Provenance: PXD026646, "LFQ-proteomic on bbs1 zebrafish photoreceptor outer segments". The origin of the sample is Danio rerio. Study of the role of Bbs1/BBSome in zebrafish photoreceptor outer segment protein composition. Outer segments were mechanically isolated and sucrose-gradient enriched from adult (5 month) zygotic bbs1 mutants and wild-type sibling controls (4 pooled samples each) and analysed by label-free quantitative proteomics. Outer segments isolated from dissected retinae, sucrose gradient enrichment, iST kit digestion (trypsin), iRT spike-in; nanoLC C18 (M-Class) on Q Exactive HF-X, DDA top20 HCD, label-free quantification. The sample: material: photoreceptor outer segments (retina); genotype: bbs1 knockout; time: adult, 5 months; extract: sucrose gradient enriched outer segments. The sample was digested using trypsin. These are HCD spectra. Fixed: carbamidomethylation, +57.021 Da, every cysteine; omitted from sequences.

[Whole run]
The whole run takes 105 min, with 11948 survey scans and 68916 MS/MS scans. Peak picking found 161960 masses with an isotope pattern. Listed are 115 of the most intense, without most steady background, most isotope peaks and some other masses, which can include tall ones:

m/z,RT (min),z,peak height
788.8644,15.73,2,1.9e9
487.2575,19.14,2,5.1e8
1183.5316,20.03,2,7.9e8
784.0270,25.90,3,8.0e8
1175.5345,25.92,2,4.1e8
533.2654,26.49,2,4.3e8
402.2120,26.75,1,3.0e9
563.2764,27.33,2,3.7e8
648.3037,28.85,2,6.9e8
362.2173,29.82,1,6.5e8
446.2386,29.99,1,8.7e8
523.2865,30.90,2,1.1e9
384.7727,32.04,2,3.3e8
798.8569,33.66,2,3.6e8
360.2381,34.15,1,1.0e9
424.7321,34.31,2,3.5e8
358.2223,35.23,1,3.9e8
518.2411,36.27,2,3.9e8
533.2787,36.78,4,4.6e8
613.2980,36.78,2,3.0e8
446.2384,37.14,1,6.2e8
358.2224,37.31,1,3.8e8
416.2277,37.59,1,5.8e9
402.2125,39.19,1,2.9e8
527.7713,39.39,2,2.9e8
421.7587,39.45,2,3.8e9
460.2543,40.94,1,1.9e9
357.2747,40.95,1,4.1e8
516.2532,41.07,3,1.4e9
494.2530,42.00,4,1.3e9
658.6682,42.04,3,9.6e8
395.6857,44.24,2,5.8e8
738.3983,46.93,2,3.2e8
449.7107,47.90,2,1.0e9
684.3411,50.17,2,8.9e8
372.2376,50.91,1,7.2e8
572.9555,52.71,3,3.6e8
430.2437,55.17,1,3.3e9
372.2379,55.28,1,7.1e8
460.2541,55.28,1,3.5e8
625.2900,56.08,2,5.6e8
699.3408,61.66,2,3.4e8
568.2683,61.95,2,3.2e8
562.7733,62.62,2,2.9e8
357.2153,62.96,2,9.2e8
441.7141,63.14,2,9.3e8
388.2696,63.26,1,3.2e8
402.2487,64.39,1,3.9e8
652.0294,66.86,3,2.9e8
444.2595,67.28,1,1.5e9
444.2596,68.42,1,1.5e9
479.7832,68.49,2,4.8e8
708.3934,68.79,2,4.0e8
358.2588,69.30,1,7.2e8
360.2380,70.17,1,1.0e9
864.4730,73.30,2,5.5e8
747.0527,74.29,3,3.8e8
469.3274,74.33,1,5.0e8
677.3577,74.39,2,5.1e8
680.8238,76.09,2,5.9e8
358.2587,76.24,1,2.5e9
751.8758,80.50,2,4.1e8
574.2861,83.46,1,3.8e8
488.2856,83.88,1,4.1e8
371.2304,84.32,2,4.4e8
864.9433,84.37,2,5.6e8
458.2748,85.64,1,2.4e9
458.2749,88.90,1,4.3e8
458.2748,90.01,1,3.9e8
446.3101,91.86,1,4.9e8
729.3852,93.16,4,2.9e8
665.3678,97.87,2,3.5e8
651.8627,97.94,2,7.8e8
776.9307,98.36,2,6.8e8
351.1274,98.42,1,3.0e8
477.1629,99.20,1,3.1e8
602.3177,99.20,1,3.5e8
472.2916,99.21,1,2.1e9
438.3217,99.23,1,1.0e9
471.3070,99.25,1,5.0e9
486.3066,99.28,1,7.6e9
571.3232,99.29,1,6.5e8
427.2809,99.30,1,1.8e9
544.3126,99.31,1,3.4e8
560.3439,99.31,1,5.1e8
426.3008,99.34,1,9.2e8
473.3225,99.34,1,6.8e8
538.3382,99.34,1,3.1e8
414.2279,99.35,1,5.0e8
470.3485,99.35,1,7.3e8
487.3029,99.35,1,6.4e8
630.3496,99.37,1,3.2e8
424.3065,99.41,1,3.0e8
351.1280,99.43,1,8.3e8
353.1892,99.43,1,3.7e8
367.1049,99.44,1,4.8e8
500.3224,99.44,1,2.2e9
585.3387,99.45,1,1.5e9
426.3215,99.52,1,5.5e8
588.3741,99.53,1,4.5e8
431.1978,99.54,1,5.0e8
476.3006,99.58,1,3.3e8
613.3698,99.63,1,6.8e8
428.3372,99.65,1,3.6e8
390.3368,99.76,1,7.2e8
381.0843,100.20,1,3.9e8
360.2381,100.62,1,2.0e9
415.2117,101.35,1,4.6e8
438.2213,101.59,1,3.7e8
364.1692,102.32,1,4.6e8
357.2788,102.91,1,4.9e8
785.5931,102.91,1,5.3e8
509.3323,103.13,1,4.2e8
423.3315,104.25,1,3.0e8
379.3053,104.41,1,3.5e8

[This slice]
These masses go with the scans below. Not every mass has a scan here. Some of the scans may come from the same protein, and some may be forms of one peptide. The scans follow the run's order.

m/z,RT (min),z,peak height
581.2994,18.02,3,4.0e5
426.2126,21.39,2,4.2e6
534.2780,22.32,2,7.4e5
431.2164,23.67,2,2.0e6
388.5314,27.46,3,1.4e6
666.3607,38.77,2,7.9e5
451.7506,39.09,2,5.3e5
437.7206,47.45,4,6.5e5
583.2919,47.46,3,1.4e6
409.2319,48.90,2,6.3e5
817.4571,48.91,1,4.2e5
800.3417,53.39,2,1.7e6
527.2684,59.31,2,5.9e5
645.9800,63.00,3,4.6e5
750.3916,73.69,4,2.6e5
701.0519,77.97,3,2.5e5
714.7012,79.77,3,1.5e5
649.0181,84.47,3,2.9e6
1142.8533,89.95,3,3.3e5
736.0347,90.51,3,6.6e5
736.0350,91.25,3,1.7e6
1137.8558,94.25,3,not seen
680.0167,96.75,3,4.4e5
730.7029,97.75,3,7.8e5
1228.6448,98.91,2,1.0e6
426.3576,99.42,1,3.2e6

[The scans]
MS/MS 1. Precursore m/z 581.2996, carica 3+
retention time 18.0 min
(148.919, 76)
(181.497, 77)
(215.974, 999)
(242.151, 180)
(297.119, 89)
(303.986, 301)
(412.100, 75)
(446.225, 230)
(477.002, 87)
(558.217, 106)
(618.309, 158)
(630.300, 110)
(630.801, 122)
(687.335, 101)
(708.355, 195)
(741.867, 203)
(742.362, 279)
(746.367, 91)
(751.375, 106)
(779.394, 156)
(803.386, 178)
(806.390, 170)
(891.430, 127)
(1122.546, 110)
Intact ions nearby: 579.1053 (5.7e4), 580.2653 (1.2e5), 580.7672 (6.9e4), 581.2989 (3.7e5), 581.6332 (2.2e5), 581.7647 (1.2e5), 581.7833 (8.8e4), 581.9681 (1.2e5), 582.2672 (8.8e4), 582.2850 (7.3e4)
Putative IDs:
* LQQLHSQQASQSGTTK	good
Source protein: Prefoldin subunit 5 (pfdn5, A9JT16)
Ions assigned: b2 (242.151) | y12^2+ (630.300) | y12^2+ 13C (630.801) | y7 (708.355) | y14-H2O^2+ (741.867) | y14-NH3^2+ (742.362) | y8 (779.394) | y15-NH3^2+ (806.390) | y11 (1122.546)

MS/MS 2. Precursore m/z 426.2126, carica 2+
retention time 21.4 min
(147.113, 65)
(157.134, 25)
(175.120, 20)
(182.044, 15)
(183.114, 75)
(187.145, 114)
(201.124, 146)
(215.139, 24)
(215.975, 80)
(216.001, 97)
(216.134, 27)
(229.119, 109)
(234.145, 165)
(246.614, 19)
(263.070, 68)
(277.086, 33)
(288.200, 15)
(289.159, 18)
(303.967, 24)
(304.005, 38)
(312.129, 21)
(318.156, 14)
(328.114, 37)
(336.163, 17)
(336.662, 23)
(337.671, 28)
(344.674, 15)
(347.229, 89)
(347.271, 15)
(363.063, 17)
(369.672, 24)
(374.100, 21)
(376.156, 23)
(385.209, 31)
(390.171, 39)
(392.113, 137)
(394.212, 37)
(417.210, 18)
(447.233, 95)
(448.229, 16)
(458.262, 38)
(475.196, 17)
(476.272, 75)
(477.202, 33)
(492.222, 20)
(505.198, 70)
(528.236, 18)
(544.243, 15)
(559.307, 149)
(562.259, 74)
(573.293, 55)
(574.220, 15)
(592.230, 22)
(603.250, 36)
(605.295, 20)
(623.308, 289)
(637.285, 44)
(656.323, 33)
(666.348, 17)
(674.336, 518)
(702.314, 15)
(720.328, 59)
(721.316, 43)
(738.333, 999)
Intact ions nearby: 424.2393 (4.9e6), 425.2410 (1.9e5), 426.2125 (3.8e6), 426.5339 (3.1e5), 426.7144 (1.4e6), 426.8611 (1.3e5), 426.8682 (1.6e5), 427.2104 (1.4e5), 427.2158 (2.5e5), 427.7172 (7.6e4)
Putative IDs:
* IDM[Oxidation]EISK	fair
* IDM[Oxidation]ELSK	speculative
Source protein: Dihydrolipoyl dehydrogenase (dldh, Q803L1)
Ions assigned, taking the likeliest candidate: y1 (147.113) | a2 (201.124) | y2-H2O (216.134) | b2 (229.119) | y2 (234.145) | internal DM[Oxidation] (263.070) | internal M[Oxidation]E (277.086) | y6-CH4SO^2+ (337.671) | y3 (347.229) | y6^2+ (369.672) | internal DM[Oxidation]E-H2O (374.100) | b3 (376.156) | internal M[Oxidation]EI (390.171) | internal DM[Oxidation]E (392.113) | p-CH4SO^2+ (394.212) | p-H2O^2+ (417.210) | y4-H2O (458.262) | y4 (476.272) | a4 (477.202) | b4 (505.198) | y5-CH4SO (559.307) | y5-H2O (605.295) | y5 (623.308) | y6-CH4SO (674.336) | y6-H2O (720.328) | y6 (738.333)

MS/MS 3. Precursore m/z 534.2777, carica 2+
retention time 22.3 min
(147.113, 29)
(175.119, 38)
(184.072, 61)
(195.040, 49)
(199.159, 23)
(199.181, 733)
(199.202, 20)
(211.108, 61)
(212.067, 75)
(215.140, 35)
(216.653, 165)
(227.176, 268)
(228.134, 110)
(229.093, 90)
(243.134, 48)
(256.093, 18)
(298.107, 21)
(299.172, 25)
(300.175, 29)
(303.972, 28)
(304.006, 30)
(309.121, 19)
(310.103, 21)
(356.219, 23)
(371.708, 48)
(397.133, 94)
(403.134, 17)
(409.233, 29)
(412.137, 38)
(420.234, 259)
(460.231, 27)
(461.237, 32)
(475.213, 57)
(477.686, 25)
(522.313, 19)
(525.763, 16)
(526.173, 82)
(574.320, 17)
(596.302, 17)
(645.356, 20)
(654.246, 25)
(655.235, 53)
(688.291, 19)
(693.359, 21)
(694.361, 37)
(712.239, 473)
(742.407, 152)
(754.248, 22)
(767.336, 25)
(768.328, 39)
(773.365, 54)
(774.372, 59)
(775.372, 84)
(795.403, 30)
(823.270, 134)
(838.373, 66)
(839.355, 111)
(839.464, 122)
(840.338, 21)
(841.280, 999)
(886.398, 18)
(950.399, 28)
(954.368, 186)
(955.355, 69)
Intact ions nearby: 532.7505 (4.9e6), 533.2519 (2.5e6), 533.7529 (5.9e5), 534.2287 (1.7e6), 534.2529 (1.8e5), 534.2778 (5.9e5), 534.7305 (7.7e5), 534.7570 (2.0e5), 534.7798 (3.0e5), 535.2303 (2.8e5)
Putative IDs:
* NNPPAIAQDK	firm
Source protein: TOM1-like protein 2 (tom1l2a, E7FC90)
Ions assigned: y1 (147.113) | b2-NH3 (212.067) | b2 (229.093) | b3-NH3 (309.121) | y7^2+ (371.708) | y8^2+ (420.234) | y4 (461.237) | p-NH3^2+ (525.763) | y5 (574.320) | y6 (645.356) | y7 (742.407) | y8 (839.464)

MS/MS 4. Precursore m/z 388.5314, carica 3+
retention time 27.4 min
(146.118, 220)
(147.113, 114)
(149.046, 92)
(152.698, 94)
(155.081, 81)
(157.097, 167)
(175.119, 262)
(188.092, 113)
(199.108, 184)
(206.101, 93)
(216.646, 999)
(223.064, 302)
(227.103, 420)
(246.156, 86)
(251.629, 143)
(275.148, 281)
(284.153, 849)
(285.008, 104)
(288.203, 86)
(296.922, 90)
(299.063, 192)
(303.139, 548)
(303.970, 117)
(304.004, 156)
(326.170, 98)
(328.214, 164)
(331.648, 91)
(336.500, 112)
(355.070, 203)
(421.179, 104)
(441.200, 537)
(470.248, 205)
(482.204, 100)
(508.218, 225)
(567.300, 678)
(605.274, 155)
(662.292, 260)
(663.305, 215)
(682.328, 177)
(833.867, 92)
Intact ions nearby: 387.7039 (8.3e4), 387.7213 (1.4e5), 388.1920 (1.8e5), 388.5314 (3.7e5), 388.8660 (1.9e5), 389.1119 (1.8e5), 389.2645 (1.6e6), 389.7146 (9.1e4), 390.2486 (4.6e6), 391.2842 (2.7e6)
Putative IDs:
* GVPEVDPGTHR	good
Source protein: TOM1-like protein 2 (tom1l2a, E7FC90)
Ions assigned: b2 (157.097) | y1 (175.119) | y5-H2O^2+ (275.148) | y5^2+ (284.153) | internal VPE (326.170) | y9^3+ (336.500) | internal PEVD (441.200) | y4 (470.248) | y5 (567.300) | y6 (682.328)

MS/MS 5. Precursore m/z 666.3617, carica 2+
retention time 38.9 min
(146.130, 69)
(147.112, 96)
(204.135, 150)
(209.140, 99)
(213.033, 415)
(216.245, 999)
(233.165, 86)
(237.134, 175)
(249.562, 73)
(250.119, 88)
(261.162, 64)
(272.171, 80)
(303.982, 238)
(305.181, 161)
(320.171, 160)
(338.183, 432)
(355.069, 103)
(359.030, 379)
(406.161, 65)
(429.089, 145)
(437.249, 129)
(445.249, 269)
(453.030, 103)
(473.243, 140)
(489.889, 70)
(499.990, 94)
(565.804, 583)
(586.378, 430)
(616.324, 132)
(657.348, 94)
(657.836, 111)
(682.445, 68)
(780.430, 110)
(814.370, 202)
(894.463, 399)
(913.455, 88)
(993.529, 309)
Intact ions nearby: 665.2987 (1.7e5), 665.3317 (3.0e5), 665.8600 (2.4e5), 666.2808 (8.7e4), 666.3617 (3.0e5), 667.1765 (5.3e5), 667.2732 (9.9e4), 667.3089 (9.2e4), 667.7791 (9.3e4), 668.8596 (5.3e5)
Putative IDs:
* VTHVNGFGTITGK via the M+1 peak	firm
Source protein: Dihydrolipoyl dehydrogenase (dldh, Q803L1)
Ions assigned: y1 (147.112) | y2 (204.135) | y3 (305.181) | b3-H2O (320.171) | b3 (338.183) | b4 (437.249) | y11^2+ (565.804) | y12^2+ (616.324) | p-NH3^2+ (657.348) | y8 (780.430) | y9 (894.463) | b9 (913.455) | y10 (993.529)

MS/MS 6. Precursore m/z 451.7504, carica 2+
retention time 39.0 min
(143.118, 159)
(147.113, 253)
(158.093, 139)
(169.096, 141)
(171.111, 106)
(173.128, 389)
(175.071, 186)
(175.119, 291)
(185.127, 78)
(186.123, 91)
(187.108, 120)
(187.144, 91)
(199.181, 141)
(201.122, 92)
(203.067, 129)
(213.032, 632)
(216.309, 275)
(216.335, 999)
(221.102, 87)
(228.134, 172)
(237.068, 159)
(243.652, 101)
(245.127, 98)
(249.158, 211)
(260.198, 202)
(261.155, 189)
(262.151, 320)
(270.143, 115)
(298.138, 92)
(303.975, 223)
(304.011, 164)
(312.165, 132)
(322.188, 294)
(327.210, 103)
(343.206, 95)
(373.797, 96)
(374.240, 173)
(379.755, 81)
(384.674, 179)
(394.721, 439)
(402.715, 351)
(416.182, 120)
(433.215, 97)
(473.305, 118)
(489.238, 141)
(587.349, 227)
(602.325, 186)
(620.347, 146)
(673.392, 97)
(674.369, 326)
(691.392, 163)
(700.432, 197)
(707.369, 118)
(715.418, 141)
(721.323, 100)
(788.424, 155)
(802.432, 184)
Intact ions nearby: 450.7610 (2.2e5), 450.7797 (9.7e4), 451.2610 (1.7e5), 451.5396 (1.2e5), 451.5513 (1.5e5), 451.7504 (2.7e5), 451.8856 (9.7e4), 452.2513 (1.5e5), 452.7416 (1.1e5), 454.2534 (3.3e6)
Putative IDs:
* DSLNVLNK	good
Source protein: Prefoldin subunit 5 (pfdn5, A9JT16)
Ions assigned: y1 (147.113) | a2 (175.071) | b2 (203.067) | y2 (261.155) | b3-H2O (298.138) | y3 (374.240) | y4 (473.305) | y5 (587.349) | y6 (700.432)

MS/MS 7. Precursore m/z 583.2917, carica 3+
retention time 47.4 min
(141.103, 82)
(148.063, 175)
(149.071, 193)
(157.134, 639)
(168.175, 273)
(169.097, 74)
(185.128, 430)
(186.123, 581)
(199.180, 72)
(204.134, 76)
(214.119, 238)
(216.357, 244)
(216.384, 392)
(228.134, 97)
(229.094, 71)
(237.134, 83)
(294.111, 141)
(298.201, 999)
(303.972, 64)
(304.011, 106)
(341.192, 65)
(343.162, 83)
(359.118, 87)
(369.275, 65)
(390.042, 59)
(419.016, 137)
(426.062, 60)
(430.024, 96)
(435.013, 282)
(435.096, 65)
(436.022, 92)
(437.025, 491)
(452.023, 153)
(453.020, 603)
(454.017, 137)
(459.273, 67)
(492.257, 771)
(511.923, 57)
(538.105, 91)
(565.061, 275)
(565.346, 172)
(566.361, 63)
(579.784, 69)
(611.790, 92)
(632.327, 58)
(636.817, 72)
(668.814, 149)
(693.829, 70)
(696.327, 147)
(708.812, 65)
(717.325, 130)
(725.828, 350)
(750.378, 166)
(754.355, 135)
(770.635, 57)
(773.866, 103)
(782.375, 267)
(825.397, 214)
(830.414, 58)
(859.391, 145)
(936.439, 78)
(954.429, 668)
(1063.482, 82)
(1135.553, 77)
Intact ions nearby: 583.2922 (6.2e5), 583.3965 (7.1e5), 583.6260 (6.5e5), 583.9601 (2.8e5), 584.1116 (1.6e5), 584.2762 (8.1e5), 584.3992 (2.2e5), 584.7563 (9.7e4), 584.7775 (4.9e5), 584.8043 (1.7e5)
Putative IDs:
* ALLNNSYLYHM[Oxidation]AHGK	firm
Source protein: Dihydrolipoyl dehydrogenase (dldh, Q803L1)
Ions assigned: a2 (157.134) | b2 (185.128) | y2-H2O (186.123) | y2 (204.134) | y3 (341.192) | y10^2+ (611.790) | y6-CH4SO (632.327) | b11^2+ (668.814) | y12-CH4SO^2+ (693.829) | y6 (696.327) | y12-NH3^2+ (717.325) | y12^2+ (725.828) | y13-CH4SO^2+ (750.378) | y13-NH3^2+ (773.866) | y13^2+ (782.375) | y14-NH3^2+ (830.414) | y7 (859.391) | y9 (1135.553)
Likely interfering peptide: NVEAFDPGYR [z=2] - b2 (214.119) | b3 (343.162) | y4 (492.257) | y6 (754.355) | y8 (954.429)

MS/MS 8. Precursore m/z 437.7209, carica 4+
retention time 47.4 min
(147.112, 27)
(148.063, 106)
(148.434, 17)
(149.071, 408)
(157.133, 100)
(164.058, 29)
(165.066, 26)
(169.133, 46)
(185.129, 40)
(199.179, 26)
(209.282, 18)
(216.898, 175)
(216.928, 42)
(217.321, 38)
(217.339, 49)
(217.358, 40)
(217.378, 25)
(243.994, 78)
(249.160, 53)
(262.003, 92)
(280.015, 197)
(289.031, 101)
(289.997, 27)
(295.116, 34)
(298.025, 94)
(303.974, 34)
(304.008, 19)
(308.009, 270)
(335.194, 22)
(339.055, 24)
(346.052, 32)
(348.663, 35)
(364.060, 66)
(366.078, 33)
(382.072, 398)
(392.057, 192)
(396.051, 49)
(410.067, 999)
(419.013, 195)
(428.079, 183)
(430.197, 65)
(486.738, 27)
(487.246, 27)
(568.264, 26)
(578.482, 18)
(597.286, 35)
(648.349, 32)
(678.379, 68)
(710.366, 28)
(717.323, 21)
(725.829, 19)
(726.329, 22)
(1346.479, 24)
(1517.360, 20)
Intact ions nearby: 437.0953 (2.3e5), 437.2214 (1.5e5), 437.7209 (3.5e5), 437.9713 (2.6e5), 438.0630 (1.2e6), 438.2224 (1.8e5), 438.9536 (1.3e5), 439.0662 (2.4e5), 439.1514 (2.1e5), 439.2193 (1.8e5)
Putative IDs:
* ALLNNSYLYHM[Oxidation]AHGK	good
Source protein: Dihydrolipoyl dehydrogenase (dldh, Q803L1)
Ions assigned: y1 (147.112) | a2 (157.133) | b2 (185.129) | y6^2+ (348.663) | y7^2+ (430.197) | y8^2+ (486.738) | y12^2+ (725.829) | y12^2+ 13C (726.329)

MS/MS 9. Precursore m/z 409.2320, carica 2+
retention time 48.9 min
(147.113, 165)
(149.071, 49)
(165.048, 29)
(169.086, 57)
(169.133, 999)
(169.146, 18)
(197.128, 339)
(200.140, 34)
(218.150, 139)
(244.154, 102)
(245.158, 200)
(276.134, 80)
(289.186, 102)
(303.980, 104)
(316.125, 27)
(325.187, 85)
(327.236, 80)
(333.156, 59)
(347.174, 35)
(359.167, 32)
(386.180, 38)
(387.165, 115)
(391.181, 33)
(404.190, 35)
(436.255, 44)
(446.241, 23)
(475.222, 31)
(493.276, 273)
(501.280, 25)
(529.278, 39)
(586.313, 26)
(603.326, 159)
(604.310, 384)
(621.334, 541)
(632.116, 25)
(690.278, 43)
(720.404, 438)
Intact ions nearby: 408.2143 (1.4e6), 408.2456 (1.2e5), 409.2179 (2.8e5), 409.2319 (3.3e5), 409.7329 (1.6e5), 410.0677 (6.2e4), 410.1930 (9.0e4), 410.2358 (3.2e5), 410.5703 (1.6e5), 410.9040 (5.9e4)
Putative IDs:
* PVQGFAAK	firm
Source protein: Cytochrome c oxidase subunit 4 (cox4i1, Q6TNV0)
Ions assigned: y1 (147.113) | a2 (169.133) | b2 (197.128) | y2-H2O (200.140) | y2 (218.150) | internal GFA (276.134) | y3 (289.186) | b3 (325.187) | internal QGF (333.156) | internal GFAA (347.174) | internal QGFA (404.190) | y4 (436.255) | y5 (493.276) | a5 (501.280) | b5 (529.278) | y6-NH3 (604.310) | y6 (621.334) | y7 (720.404)

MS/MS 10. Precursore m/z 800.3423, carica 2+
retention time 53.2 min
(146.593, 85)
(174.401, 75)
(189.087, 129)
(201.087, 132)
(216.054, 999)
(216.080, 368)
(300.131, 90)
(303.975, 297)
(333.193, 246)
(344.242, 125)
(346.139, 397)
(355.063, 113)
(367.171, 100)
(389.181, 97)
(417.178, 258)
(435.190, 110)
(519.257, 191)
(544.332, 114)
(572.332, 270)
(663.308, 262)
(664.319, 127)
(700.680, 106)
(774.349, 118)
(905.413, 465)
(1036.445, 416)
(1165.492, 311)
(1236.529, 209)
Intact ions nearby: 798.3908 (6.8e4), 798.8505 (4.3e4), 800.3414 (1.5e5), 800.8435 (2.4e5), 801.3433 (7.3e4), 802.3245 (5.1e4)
Putative IDs:
* ESFAEMNQGSGEWK	firm
Source protein: Cytochrome c oxidase subunit 4 (cox4i1, Q6TNV0)
Ions assigned: a2 (189.087) | internal AE (201.087) | internal NQG (300.131) | y2 (333.193) | b3-H2O (346.139) | b4-H2O (417.178) | b4 (435.190) | y4 (519.257) | y6 (663.308) | y7-NH3 (774.349) | y8 (905.413) | y9 (1036.445) | y10 (1165.492) | y11 (1236.529)

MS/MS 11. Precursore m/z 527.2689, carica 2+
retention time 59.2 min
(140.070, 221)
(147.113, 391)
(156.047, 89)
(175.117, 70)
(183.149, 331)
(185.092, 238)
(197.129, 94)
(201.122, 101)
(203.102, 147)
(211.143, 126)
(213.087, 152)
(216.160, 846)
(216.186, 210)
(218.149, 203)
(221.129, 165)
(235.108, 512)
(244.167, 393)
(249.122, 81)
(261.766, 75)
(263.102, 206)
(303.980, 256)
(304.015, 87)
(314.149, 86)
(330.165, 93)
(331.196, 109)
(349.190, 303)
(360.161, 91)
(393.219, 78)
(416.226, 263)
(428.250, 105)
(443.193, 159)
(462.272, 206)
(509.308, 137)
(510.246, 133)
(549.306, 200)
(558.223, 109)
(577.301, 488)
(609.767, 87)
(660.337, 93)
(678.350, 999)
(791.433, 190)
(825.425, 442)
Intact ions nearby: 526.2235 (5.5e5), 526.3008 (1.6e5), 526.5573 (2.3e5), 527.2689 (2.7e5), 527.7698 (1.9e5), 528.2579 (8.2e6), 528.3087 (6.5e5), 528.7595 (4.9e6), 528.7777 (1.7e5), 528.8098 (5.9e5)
Putative IDs:
* DFIEGVM[Oxidation]VK	good
Source protein: TOM1-like protein 2 (tom1l2a, E7FC90)
Ions assigned: y1 (147.113) | a2 (235.108) | b2 (263.102) | y3 (393.219) | y5 (549.306) | y6-H2O (660.337) | y6 (678.350) | y7 (791.433)

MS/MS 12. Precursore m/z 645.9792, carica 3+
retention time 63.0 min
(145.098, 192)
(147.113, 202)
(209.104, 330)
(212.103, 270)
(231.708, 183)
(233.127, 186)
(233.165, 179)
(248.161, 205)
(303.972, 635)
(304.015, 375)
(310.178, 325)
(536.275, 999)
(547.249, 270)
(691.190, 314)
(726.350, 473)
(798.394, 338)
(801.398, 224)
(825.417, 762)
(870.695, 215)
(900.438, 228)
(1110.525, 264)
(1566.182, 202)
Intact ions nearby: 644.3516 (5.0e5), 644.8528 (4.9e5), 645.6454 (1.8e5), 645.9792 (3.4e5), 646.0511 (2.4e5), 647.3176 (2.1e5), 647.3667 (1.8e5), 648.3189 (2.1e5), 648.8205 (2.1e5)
Putative IDs:
* KYVYGDVPNTFDPEYK via the M+1 peak	good
Source protein: Cytochrome c oxidase subunit 4 (cox4i1, Q6TNV0)
Ions assigned: y1 (147.113) | internal PN (212.103) | y2 (310.178) | y4 (536.275) | y9-NH3^2+ (547.249) | b6 (726.350) | b7 (825.417) | y9 (1110.525)

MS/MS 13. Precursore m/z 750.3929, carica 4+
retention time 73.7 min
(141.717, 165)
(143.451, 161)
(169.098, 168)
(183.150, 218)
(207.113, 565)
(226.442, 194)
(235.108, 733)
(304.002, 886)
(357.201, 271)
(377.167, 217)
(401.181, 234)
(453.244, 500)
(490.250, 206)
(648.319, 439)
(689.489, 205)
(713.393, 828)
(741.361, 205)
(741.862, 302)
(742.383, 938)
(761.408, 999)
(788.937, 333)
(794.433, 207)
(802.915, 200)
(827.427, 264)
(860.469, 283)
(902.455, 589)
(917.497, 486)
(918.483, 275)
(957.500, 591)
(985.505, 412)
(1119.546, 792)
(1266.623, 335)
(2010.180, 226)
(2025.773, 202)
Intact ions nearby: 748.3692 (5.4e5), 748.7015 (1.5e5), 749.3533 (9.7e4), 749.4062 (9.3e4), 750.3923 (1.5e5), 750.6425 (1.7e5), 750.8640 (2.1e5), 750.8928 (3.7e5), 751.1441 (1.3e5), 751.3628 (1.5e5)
Putative IDs:
* PAAAAAPVFNNTHIQTAAGPISANPEQIAR	tentative
Source protein: TOM1-like protein 2 (tom1l2a, E7FC90), if the peptide is right
Ions assigned: b2 (169.098) | y6^2+ (357.201) | b6 (453.244) | y6 (713.393) | b16^2+ (802.915) | y7 (827.427) | y17-NH3^2+ (860.469) | b19^2+ (902.455) | y9 (985.505)

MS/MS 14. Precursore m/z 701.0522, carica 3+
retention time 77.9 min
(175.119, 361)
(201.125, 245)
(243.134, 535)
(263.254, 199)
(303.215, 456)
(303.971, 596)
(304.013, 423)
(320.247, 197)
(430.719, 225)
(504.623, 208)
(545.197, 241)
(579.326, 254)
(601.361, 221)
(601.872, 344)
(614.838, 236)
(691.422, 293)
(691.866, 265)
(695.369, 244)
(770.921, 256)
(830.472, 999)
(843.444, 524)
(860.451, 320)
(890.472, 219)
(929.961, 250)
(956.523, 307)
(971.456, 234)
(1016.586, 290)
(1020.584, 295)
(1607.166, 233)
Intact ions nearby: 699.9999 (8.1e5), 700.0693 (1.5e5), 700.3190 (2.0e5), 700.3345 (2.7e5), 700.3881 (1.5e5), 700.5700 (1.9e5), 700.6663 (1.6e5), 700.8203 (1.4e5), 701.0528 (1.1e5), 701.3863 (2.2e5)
Putative IDs:
* RPFTGNLGLESVGIELDKR	good
Source protein: Dihydrolipoyl dehydrogenase (dldh, Q803L1)
Ions assigned: y1 (175.119) | y2 (303.215) | p-NH3^3+ (695.369) | y7 (830.472) | b8 (843.444) | b9 (956.523) | y9 (1016.586)

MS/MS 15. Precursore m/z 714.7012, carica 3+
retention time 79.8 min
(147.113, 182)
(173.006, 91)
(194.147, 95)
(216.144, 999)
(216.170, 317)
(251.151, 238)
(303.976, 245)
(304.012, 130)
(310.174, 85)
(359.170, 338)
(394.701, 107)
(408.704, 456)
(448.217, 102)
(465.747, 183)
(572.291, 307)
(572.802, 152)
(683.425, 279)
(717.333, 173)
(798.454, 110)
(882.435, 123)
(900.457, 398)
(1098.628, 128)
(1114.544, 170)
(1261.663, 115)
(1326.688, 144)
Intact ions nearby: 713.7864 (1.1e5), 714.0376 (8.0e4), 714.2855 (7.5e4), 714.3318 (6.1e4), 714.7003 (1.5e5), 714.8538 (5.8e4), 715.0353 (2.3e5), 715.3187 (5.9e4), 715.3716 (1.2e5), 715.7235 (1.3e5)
Putative IDs:
* LHDVDHVLVDVGTGYFVEK	good
Source protein: Prefoldin subunit 5 (pfdn5, A9JT16)
Ions assigned: y1 (147.113) | b2 (251.151) | b6^2+ (359.170) | b7^2+ (408.704) | b10^2+ (572.291) | b6 (717.333) | y8-H2O (882.435) | y8 (900.457) | y10 (1114.544) | y12 (1326.688)

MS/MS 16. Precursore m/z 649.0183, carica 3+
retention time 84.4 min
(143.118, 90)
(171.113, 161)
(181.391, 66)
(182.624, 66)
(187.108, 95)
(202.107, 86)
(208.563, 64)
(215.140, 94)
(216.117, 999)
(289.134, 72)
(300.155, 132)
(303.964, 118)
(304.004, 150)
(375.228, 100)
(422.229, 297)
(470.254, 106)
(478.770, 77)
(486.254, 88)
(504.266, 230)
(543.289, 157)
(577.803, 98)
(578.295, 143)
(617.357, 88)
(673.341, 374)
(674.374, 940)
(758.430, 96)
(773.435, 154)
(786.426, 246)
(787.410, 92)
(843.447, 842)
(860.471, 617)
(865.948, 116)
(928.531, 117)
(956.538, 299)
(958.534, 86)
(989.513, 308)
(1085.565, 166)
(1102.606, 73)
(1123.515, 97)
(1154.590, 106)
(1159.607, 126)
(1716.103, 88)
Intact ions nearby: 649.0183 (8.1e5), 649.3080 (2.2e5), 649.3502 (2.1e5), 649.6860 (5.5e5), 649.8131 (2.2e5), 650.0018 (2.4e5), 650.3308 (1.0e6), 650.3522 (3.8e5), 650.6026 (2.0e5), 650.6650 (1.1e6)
Relative to scan 14, this peptide measures about 156.10 Da lighter. Shared peaks include that scan's b8 and b9. Shifted by that mass: that scan's y7 to 674.374 (y6 here), y9 to 860.471 (y8 here).
Putative IDs:
* RPFTGNLGLESVGIELDK	firm
Source protein: Dihydrolipoyl dehydrogenase (dldh, Q803L1)
Ions assigned: internal LG-CO (143.118) | internal LG (171.113) | internal SV (187.108) | internal GLE (300.155) | y3 (375.228) | b8^2+ (422.229) | b9-NH3^2+ (470.254) | b9^2+ (478.770) | y4-H2O (486.254) | y4 (504.266) | b10^2+ (543.289) | b11-H2O^2+ (577.803) | b11-NH3^2+ (578.295) | y5 (617.357) | b6 (673.341) | y6 (674.374) | a7 (758.430) | y7 (773.435) | b7 (786.426) | b8 (843.447) | y8 (860.471) | a9 (928.531) | b9 (956.538) | y9 (989.513) | b10 (1085.565) | y10 (1102.606) | b11-H2O (1154.590) | y11 (1159.607)

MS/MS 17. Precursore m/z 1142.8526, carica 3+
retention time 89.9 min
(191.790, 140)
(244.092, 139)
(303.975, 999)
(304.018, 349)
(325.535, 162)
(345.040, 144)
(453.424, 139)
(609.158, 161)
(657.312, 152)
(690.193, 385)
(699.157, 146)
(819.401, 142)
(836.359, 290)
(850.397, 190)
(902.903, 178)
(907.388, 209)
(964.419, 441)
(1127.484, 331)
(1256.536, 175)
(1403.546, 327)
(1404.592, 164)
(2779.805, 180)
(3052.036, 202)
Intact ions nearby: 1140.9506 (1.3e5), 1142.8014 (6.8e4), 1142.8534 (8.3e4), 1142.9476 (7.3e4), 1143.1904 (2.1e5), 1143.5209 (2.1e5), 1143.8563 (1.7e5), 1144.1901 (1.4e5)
Putative IDs:
* MLGAHILGSGAGEM[Oxidation]INEAALAM[Oxidation]EYGASCEDVAR	speculative
* M[Oxidation]LGAHILGSGAGEMINEAALAM[Oxidation]EYGASCEDVAR	speculative
* M[Oxidation]LGAHILGSGAGEM[Oxidation]INEAALAMEYGASCEDVAR	speculative
Source protein: Dihydrolipoyl dehydrogenase (dldh, Q803L1), if the peptide is right
Ions assigned, taking the likeliest candidate: y7 (836.359) | y8 (907.388) | y9 (964.419) | y10 (1127.484) | y11 (1256.536) | y12 (1403.546)

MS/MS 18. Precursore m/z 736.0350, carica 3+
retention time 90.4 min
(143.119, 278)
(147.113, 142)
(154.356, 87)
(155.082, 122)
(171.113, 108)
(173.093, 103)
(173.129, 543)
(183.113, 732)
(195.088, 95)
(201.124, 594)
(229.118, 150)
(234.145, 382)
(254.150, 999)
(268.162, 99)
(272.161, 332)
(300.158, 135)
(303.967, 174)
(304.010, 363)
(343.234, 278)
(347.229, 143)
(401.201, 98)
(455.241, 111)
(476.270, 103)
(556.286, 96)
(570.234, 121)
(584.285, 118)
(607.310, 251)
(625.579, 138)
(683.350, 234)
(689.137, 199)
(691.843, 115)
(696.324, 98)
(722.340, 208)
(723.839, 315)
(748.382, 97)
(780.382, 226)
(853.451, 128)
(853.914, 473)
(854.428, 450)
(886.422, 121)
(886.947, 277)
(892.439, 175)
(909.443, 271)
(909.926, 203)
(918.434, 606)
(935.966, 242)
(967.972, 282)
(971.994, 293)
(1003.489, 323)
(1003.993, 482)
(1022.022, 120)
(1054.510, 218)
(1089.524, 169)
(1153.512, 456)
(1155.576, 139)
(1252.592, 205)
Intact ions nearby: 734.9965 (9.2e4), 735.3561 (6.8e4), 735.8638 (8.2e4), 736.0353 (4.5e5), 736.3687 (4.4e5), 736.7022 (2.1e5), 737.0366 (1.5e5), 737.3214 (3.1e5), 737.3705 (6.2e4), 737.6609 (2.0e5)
Putative IDs:
* VTAVEFLGHVGGM[Oxidation]GIDMEISK	firm
Source protein: Dihydrolipoyl dehydrogenase (dldh, Q803L1)
Ions assigned: internal AV-CO (143.119) | y1 (147.113) | internal TA-H2O (155.082) | internal AV (171.113) | internal TA (173.093) | a2 (173.129) | b2-H2O (183.113) | internal GH (195.088) | b2 (201.124) | internal VE (229.118) | y2 (234.145) | b3-H2O (254.150) | b3 (272.161) | internal AVE (300.158) | y3 (347.229) | internal TAVE (401.201) | internal FLGH (455.241) | y4 (476.270) | y5 (607.310) | y14-CH4SO^2+ (691.843) | y6 (722.340) | y14^2+ (723.839) | y15-CH4SO^2+ (748.382) | y15^2+ (780.382) | y16^2+ (853.914) | y8 (892.439) | y17-NH3^2+ (909.926) | y17^2+ (918.434) | y18-CH4SO^2+ (935.966) | y18^2+ (967.972) | y19^2+ (1003.489) | y19^2+ 13C (1003.993) | y11-CH4SO (1089.524) | y11 (1153.512) | y12 (1252.592)

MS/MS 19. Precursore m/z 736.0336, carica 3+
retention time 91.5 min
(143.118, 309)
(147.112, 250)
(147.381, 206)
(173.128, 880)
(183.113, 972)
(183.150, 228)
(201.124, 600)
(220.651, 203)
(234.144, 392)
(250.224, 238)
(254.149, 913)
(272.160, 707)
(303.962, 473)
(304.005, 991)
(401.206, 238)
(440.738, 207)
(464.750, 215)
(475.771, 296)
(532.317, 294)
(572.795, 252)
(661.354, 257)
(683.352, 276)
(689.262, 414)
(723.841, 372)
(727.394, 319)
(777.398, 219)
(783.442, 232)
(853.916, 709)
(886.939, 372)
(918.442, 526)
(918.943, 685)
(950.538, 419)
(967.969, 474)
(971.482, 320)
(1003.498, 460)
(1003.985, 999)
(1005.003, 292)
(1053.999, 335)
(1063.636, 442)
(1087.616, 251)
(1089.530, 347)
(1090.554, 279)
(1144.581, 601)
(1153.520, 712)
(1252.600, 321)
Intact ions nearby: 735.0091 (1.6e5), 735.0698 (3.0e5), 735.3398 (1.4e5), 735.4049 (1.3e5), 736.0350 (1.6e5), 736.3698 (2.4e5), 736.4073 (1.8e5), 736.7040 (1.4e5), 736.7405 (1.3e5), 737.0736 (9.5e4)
Same precursor as scan 18. A modification may sit on another residue here, which would move the fragments between the two sites. Shared peaks include scan 18's y2, y11, y12, y14^2+, y16^2+, y17^2+, y18^2+ and y19^2+.
Putative IDs:
* VTAVEFLGHVGGMGIDM[Oxidation]EISK	tentative
* VTAVEFLGHVGGM[Oxidation]GIDMEISK	tentative
Source protein: Dihydrolipoyl dehydrogenase (dldh, Q803L1)
Ions assigned, taking the likeliest candidate: y1 (147.112) | a2 (173.128) | b2-H2O (183.113) | b2 (201.124) | y2 (234.144) | b3-H2O (254.149) | b3 (272.160) | internal TAVE (401.206) | y14^2+ (723.841) | y16^2+ (853.916) | y17^2+ (918.442) | y17^2+ 13C (918.943) | y18^2+ (967.969) | y19^2+ (1003.498) | y20^2+ (1053.999) | y11-CH4SO (1089.530) | y11 (1153.520) | y12 (1252.600)

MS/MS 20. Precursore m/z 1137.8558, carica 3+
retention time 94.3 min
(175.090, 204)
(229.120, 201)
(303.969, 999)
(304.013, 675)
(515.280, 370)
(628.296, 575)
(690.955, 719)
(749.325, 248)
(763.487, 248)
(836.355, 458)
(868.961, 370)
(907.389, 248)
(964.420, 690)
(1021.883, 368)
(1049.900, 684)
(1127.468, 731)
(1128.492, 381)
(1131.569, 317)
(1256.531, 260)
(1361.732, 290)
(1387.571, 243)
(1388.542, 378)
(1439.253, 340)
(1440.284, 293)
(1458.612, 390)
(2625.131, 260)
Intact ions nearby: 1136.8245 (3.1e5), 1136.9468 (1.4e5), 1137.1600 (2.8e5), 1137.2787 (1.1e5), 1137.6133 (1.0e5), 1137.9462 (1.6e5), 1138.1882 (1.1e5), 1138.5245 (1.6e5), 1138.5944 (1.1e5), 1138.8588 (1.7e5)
Putative IDs:
* MLGAHILGSGAGEM[Oxidation]INEAALAMEYGASCEDVAR via the M+1 peak	fair
* M[Oxidation]LGAHILGSGAGEMINEAALAMEYGASCEDVAR via the M+1 peak	speculative
Source protein: Dihydrolipoyl dehydrogenase (dldh, Q803L1)
Ions assigned, taking the likeliest candidate: y6 (749.325) | y7 (836.355) | y8 (907.389) | y9 (964.420) | y10 (1127.468) | y11 (1256.531) | y12 (1387.571) | y13 (1458.612)

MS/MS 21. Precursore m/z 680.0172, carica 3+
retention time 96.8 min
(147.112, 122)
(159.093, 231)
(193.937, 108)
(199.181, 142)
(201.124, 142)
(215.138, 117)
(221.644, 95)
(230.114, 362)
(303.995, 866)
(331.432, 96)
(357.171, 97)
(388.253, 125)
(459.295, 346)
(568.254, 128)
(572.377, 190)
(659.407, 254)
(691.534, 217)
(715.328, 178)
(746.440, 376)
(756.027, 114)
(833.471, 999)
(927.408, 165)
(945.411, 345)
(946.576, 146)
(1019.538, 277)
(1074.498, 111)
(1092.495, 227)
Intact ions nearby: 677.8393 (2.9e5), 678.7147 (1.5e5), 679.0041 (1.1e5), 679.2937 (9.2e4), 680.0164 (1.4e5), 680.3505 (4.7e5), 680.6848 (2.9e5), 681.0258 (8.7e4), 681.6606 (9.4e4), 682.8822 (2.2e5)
Putative IDs:
* TQLDQETEFLSSSIAQLK	firm
Source protein: Prefoldin subunit 5 (pfdn5, A9JT16)
Ions assigned: y1 (147.112) | internal LS (201.124) | b2 (230.114) | y3 (388.253) | y4 (459.295) | y5 (572.377) | y6 (659.407) | b6 (715.328) | y7 (746.440) | y8 (833.471) | b8-H2O (927.408) | b8 (945.411) | b9 (1092.495)

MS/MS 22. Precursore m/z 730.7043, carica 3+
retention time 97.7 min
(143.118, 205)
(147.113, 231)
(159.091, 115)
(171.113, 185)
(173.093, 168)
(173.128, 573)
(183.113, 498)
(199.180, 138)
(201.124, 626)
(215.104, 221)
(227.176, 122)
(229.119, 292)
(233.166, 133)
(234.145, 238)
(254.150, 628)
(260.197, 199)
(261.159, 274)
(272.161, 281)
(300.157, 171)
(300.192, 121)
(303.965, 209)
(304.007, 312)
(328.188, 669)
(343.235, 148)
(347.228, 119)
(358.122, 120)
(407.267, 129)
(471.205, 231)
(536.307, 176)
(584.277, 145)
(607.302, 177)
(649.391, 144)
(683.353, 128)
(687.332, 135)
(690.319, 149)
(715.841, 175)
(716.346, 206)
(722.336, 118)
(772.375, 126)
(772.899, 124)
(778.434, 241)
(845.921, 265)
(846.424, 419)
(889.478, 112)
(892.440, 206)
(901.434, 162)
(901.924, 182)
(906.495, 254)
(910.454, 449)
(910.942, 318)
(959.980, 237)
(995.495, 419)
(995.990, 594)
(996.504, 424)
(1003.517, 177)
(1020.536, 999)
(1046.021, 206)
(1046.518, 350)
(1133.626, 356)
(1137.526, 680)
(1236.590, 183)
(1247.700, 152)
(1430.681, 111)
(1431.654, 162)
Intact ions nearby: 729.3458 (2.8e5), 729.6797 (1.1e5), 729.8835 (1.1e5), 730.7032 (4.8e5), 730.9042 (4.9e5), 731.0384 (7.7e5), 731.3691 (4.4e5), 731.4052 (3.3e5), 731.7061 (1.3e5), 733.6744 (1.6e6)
Compared with scan 18, the neutral mass is about 15.99 Da lighter. Recurring here: scan 18's b2, b3, y1, y2, y3, y5, y6 and y8. Shifted by that mass, divided by the ion's charge: that scan's y11 to 1137.526, y12 to 1236.590, y14^2+ to 715.841, y15^2+ to 772.375, y16^2+ to 845.921.
Putative IDs:
* VTAVEFLGHVGGMGIDMEISK	firm
Source protein: Dihydrolipoyl dehydrogenase (dldh, Q803L1)
Ions assigned: internal AV-CO (143.118) | y1 (147.113) | internal AV (171.113) | internal TA (173.093) | a2 (173.128) | b2-H2O (183.113) | b2 (201.124) | internal VE (229.119) | internal FL-CO (233.166) | y2 (234.145) | b3-H2O (254.150) | internal FL (261.159) | b3 (272.161) | internal AVE (300.157) | y3 (347.228) | y5 (607.302) | y13^2+ (687.332) | y14^2+ (715.841) | y14^2+ 13C (716.346) | y6 (722.336) | y15^2+ (772.375) | y16^2+ (845.921) | y16^2+ 13C (846.424) | y8 (892.440) | y17-H2O^2+ (901.434) | y17-NH3^2+ (901.924) | y17^2+ (910.454) | y18^2+ (959.980) | y19^2+ (995.495) | y19^2+ 13C (995.990) | y20^2+ (1046.021) | y20^2+ 13C (1046.518) | y11 (1137.526) | y12 (1236.590) | y14 (1430.681)
Likely interfering peptide: VDLLNQEIEFLK [z=2] - b2 (215.104) | y2 (260.197) | b3 (328.188) | y3 (407.267) | y4 (536.307) | y5 (649.391) | y6 (778.434) | y7 (906.495) | y8 (1020.536) | y9 (1133.626)

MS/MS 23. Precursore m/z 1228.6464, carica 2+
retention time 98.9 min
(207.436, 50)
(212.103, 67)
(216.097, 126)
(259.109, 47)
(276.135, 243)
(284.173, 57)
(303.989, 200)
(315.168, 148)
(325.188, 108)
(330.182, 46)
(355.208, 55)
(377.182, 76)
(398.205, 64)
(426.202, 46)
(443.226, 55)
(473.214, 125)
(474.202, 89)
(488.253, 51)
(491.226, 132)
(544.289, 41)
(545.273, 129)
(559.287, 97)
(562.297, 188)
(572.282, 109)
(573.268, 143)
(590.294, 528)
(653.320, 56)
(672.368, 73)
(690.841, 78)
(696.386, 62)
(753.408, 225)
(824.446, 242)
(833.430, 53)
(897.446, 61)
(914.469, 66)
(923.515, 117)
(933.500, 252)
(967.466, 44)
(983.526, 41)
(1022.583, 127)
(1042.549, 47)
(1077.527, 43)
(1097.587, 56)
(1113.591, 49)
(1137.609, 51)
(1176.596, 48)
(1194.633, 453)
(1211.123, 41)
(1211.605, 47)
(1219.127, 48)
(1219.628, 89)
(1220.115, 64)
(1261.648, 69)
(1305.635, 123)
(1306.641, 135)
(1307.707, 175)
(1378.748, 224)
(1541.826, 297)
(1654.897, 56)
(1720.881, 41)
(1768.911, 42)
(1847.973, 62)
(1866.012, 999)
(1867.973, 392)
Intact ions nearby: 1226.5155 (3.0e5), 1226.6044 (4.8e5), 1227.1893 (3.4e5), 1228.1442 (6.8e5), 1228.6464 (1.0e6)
Putative IDs:
* FQTNVPNIYAIGDVVAGPMLAHK via the M+1 peak	firm
Source protein: Dihydrolipoyl dehydrogenase (dldh, Q803L1)
Ions assigned: internal PN (212.103) | internal TN (216.097) | b2-NH3 (259.109) | b2 (276.135) | y2 (284.173) | internal TNV (315.168) | internal PNI (325.188) | y3 (355.208) | b3 (377.182) | internal QTNV (443.226) | b4-H2O (473.214) | b4-NH3 (474.202) | internal PNIY (488.253) | b4 (491.226) | internal PNIYA (559.287) | a5 (562.297) | b5-H2O (572.282) | b5-NH3 (573.268) | b5 (590.294) | internal PNIYAI (672.368) | y6 (696.386) | y7 (753.408) | y8 (824.446) | b8-NH3 (897.446) | b8 (914.469) | y9 (923.515) | y18^2+ (933.500) | y10 (1022.583) | b9 (1077.527) | y11 (1137.609) | y12 (1194.633) | p-H2O^2+ (1219.127) | p-NH3^2+ (1219.628) | b11 (1261.648) | y13 (1307.707) | y14 (1378.748) | y15 (1541.826) | y16 (1654.897) | y18-H2O (1847.973) | y18 (1866.012)

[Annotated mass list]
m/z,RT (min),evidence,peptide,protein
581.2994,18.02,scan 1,LQQLHSQQASQSGTTK,pfdn5
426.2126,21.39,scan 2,IDM[Oxidation]EISK (I or L uncertain),dldh
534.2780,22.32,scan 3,NNPPAIAQDK,tom1l2a
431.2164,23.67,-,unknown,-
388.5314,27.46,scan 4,GVPEVDPGTHR,tom1l2a
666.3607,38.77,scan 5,VTHVNGFGTITGK via the M+1 peak,dldh
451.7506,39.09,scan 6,DSLNVLNK,pfdn5
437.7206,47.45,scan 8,ALLNNSYLYHM[Oxidation]AHGK,dldh
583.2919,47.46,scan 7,ALLNNSYLYHM[Oxidation]AHGK,dldh
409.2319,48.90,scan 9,PVQGFAAK,cox4i1
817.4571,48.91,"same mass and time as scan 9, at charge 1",PVQGFAAK,cox4i1
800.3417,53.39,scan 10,ESFAEMNQGSGEWK,cox4i1
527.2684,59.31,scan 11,DFIEGVM[Oxidation]VK,tom1l2a
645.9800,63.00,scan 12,KYVYGDVPNTFDPEYK via the M+1 peak,cox4i1
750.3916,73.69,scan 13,PAAAAAPVFNNTHIQTAAGPISANPEQIAR (uncertain),"tom1l2a, if the peptide is right"
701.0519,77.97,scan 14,RPFTGNLGLESVGIELDKR,dldh
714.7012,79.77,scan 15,LHDVDHVLVDVGTGYFVEK,pfdn5
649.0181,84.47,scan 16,RPFTGNLGLESVGIELDK,dldh
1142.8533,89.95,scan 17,MLGAHILGSGAGEM[Oxidation]INEAALAM[Oxidation]EYGASCEDVAR (only a guess),"dldh, if the peptide is right"
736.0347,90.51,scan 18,VTAVEFLGHVGGM[Oxidation]GIDMEISK,dldh
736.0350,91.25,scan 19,VTAVEFLGHVGGMGIDM[Oxidation]EISK (site uncertain),dldh
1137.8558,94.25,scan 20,MLGAHILGSGAGEM[Oxidation]INEAALAMEYGASCEDVAR via the M+1 peak (site uncertain),dldh
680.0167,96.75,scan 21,TQLDQETEFLSSSIAQLK,pfdn5
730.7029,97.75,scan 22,VTAVEFLGHVGGMGIDMEISK,dldh
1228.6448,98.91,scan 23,FQTNVPNIYAIGDVVAGPMLAHK via the M+1 peak,dldh
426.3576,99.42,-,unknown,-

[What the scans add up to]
- Scans 1, 6, 15 and 21: 4 peptides of Prefoldin subunit 5 (pfdn5, A9JT16). These scans cover residues 18-35, 46-53, 74-92 and 137-152 of its 153 residues.
- Scans 2, 5, 7, 8, 14, 16, 18, 19, 20, 22 and 23: 8 peptides of Dihydrolipoyl dehydrogenase (dldh, Q803L1). These scans cover residues 89-103, 146-158, 237-257, 314-332, 341-363 and 448-480 of its 507 residues. Scan 17 may belong here too.
- Scans 3, 4 and 11: 3 peptides of TOM1-like protein 2 (tom1l2a, E7FC90). These scans cover residues 93-101, 107-116 and 168-178 of its 506 residues. Scan 13 may belong here too.
- Scans 9, 10 and 12: 3 peptides of Cytochrome c oxidase subunit 4 (cox4i1, Q6TNV0). These scans cover residues 88-101, 123-138 and 152-159 of its 169 residues.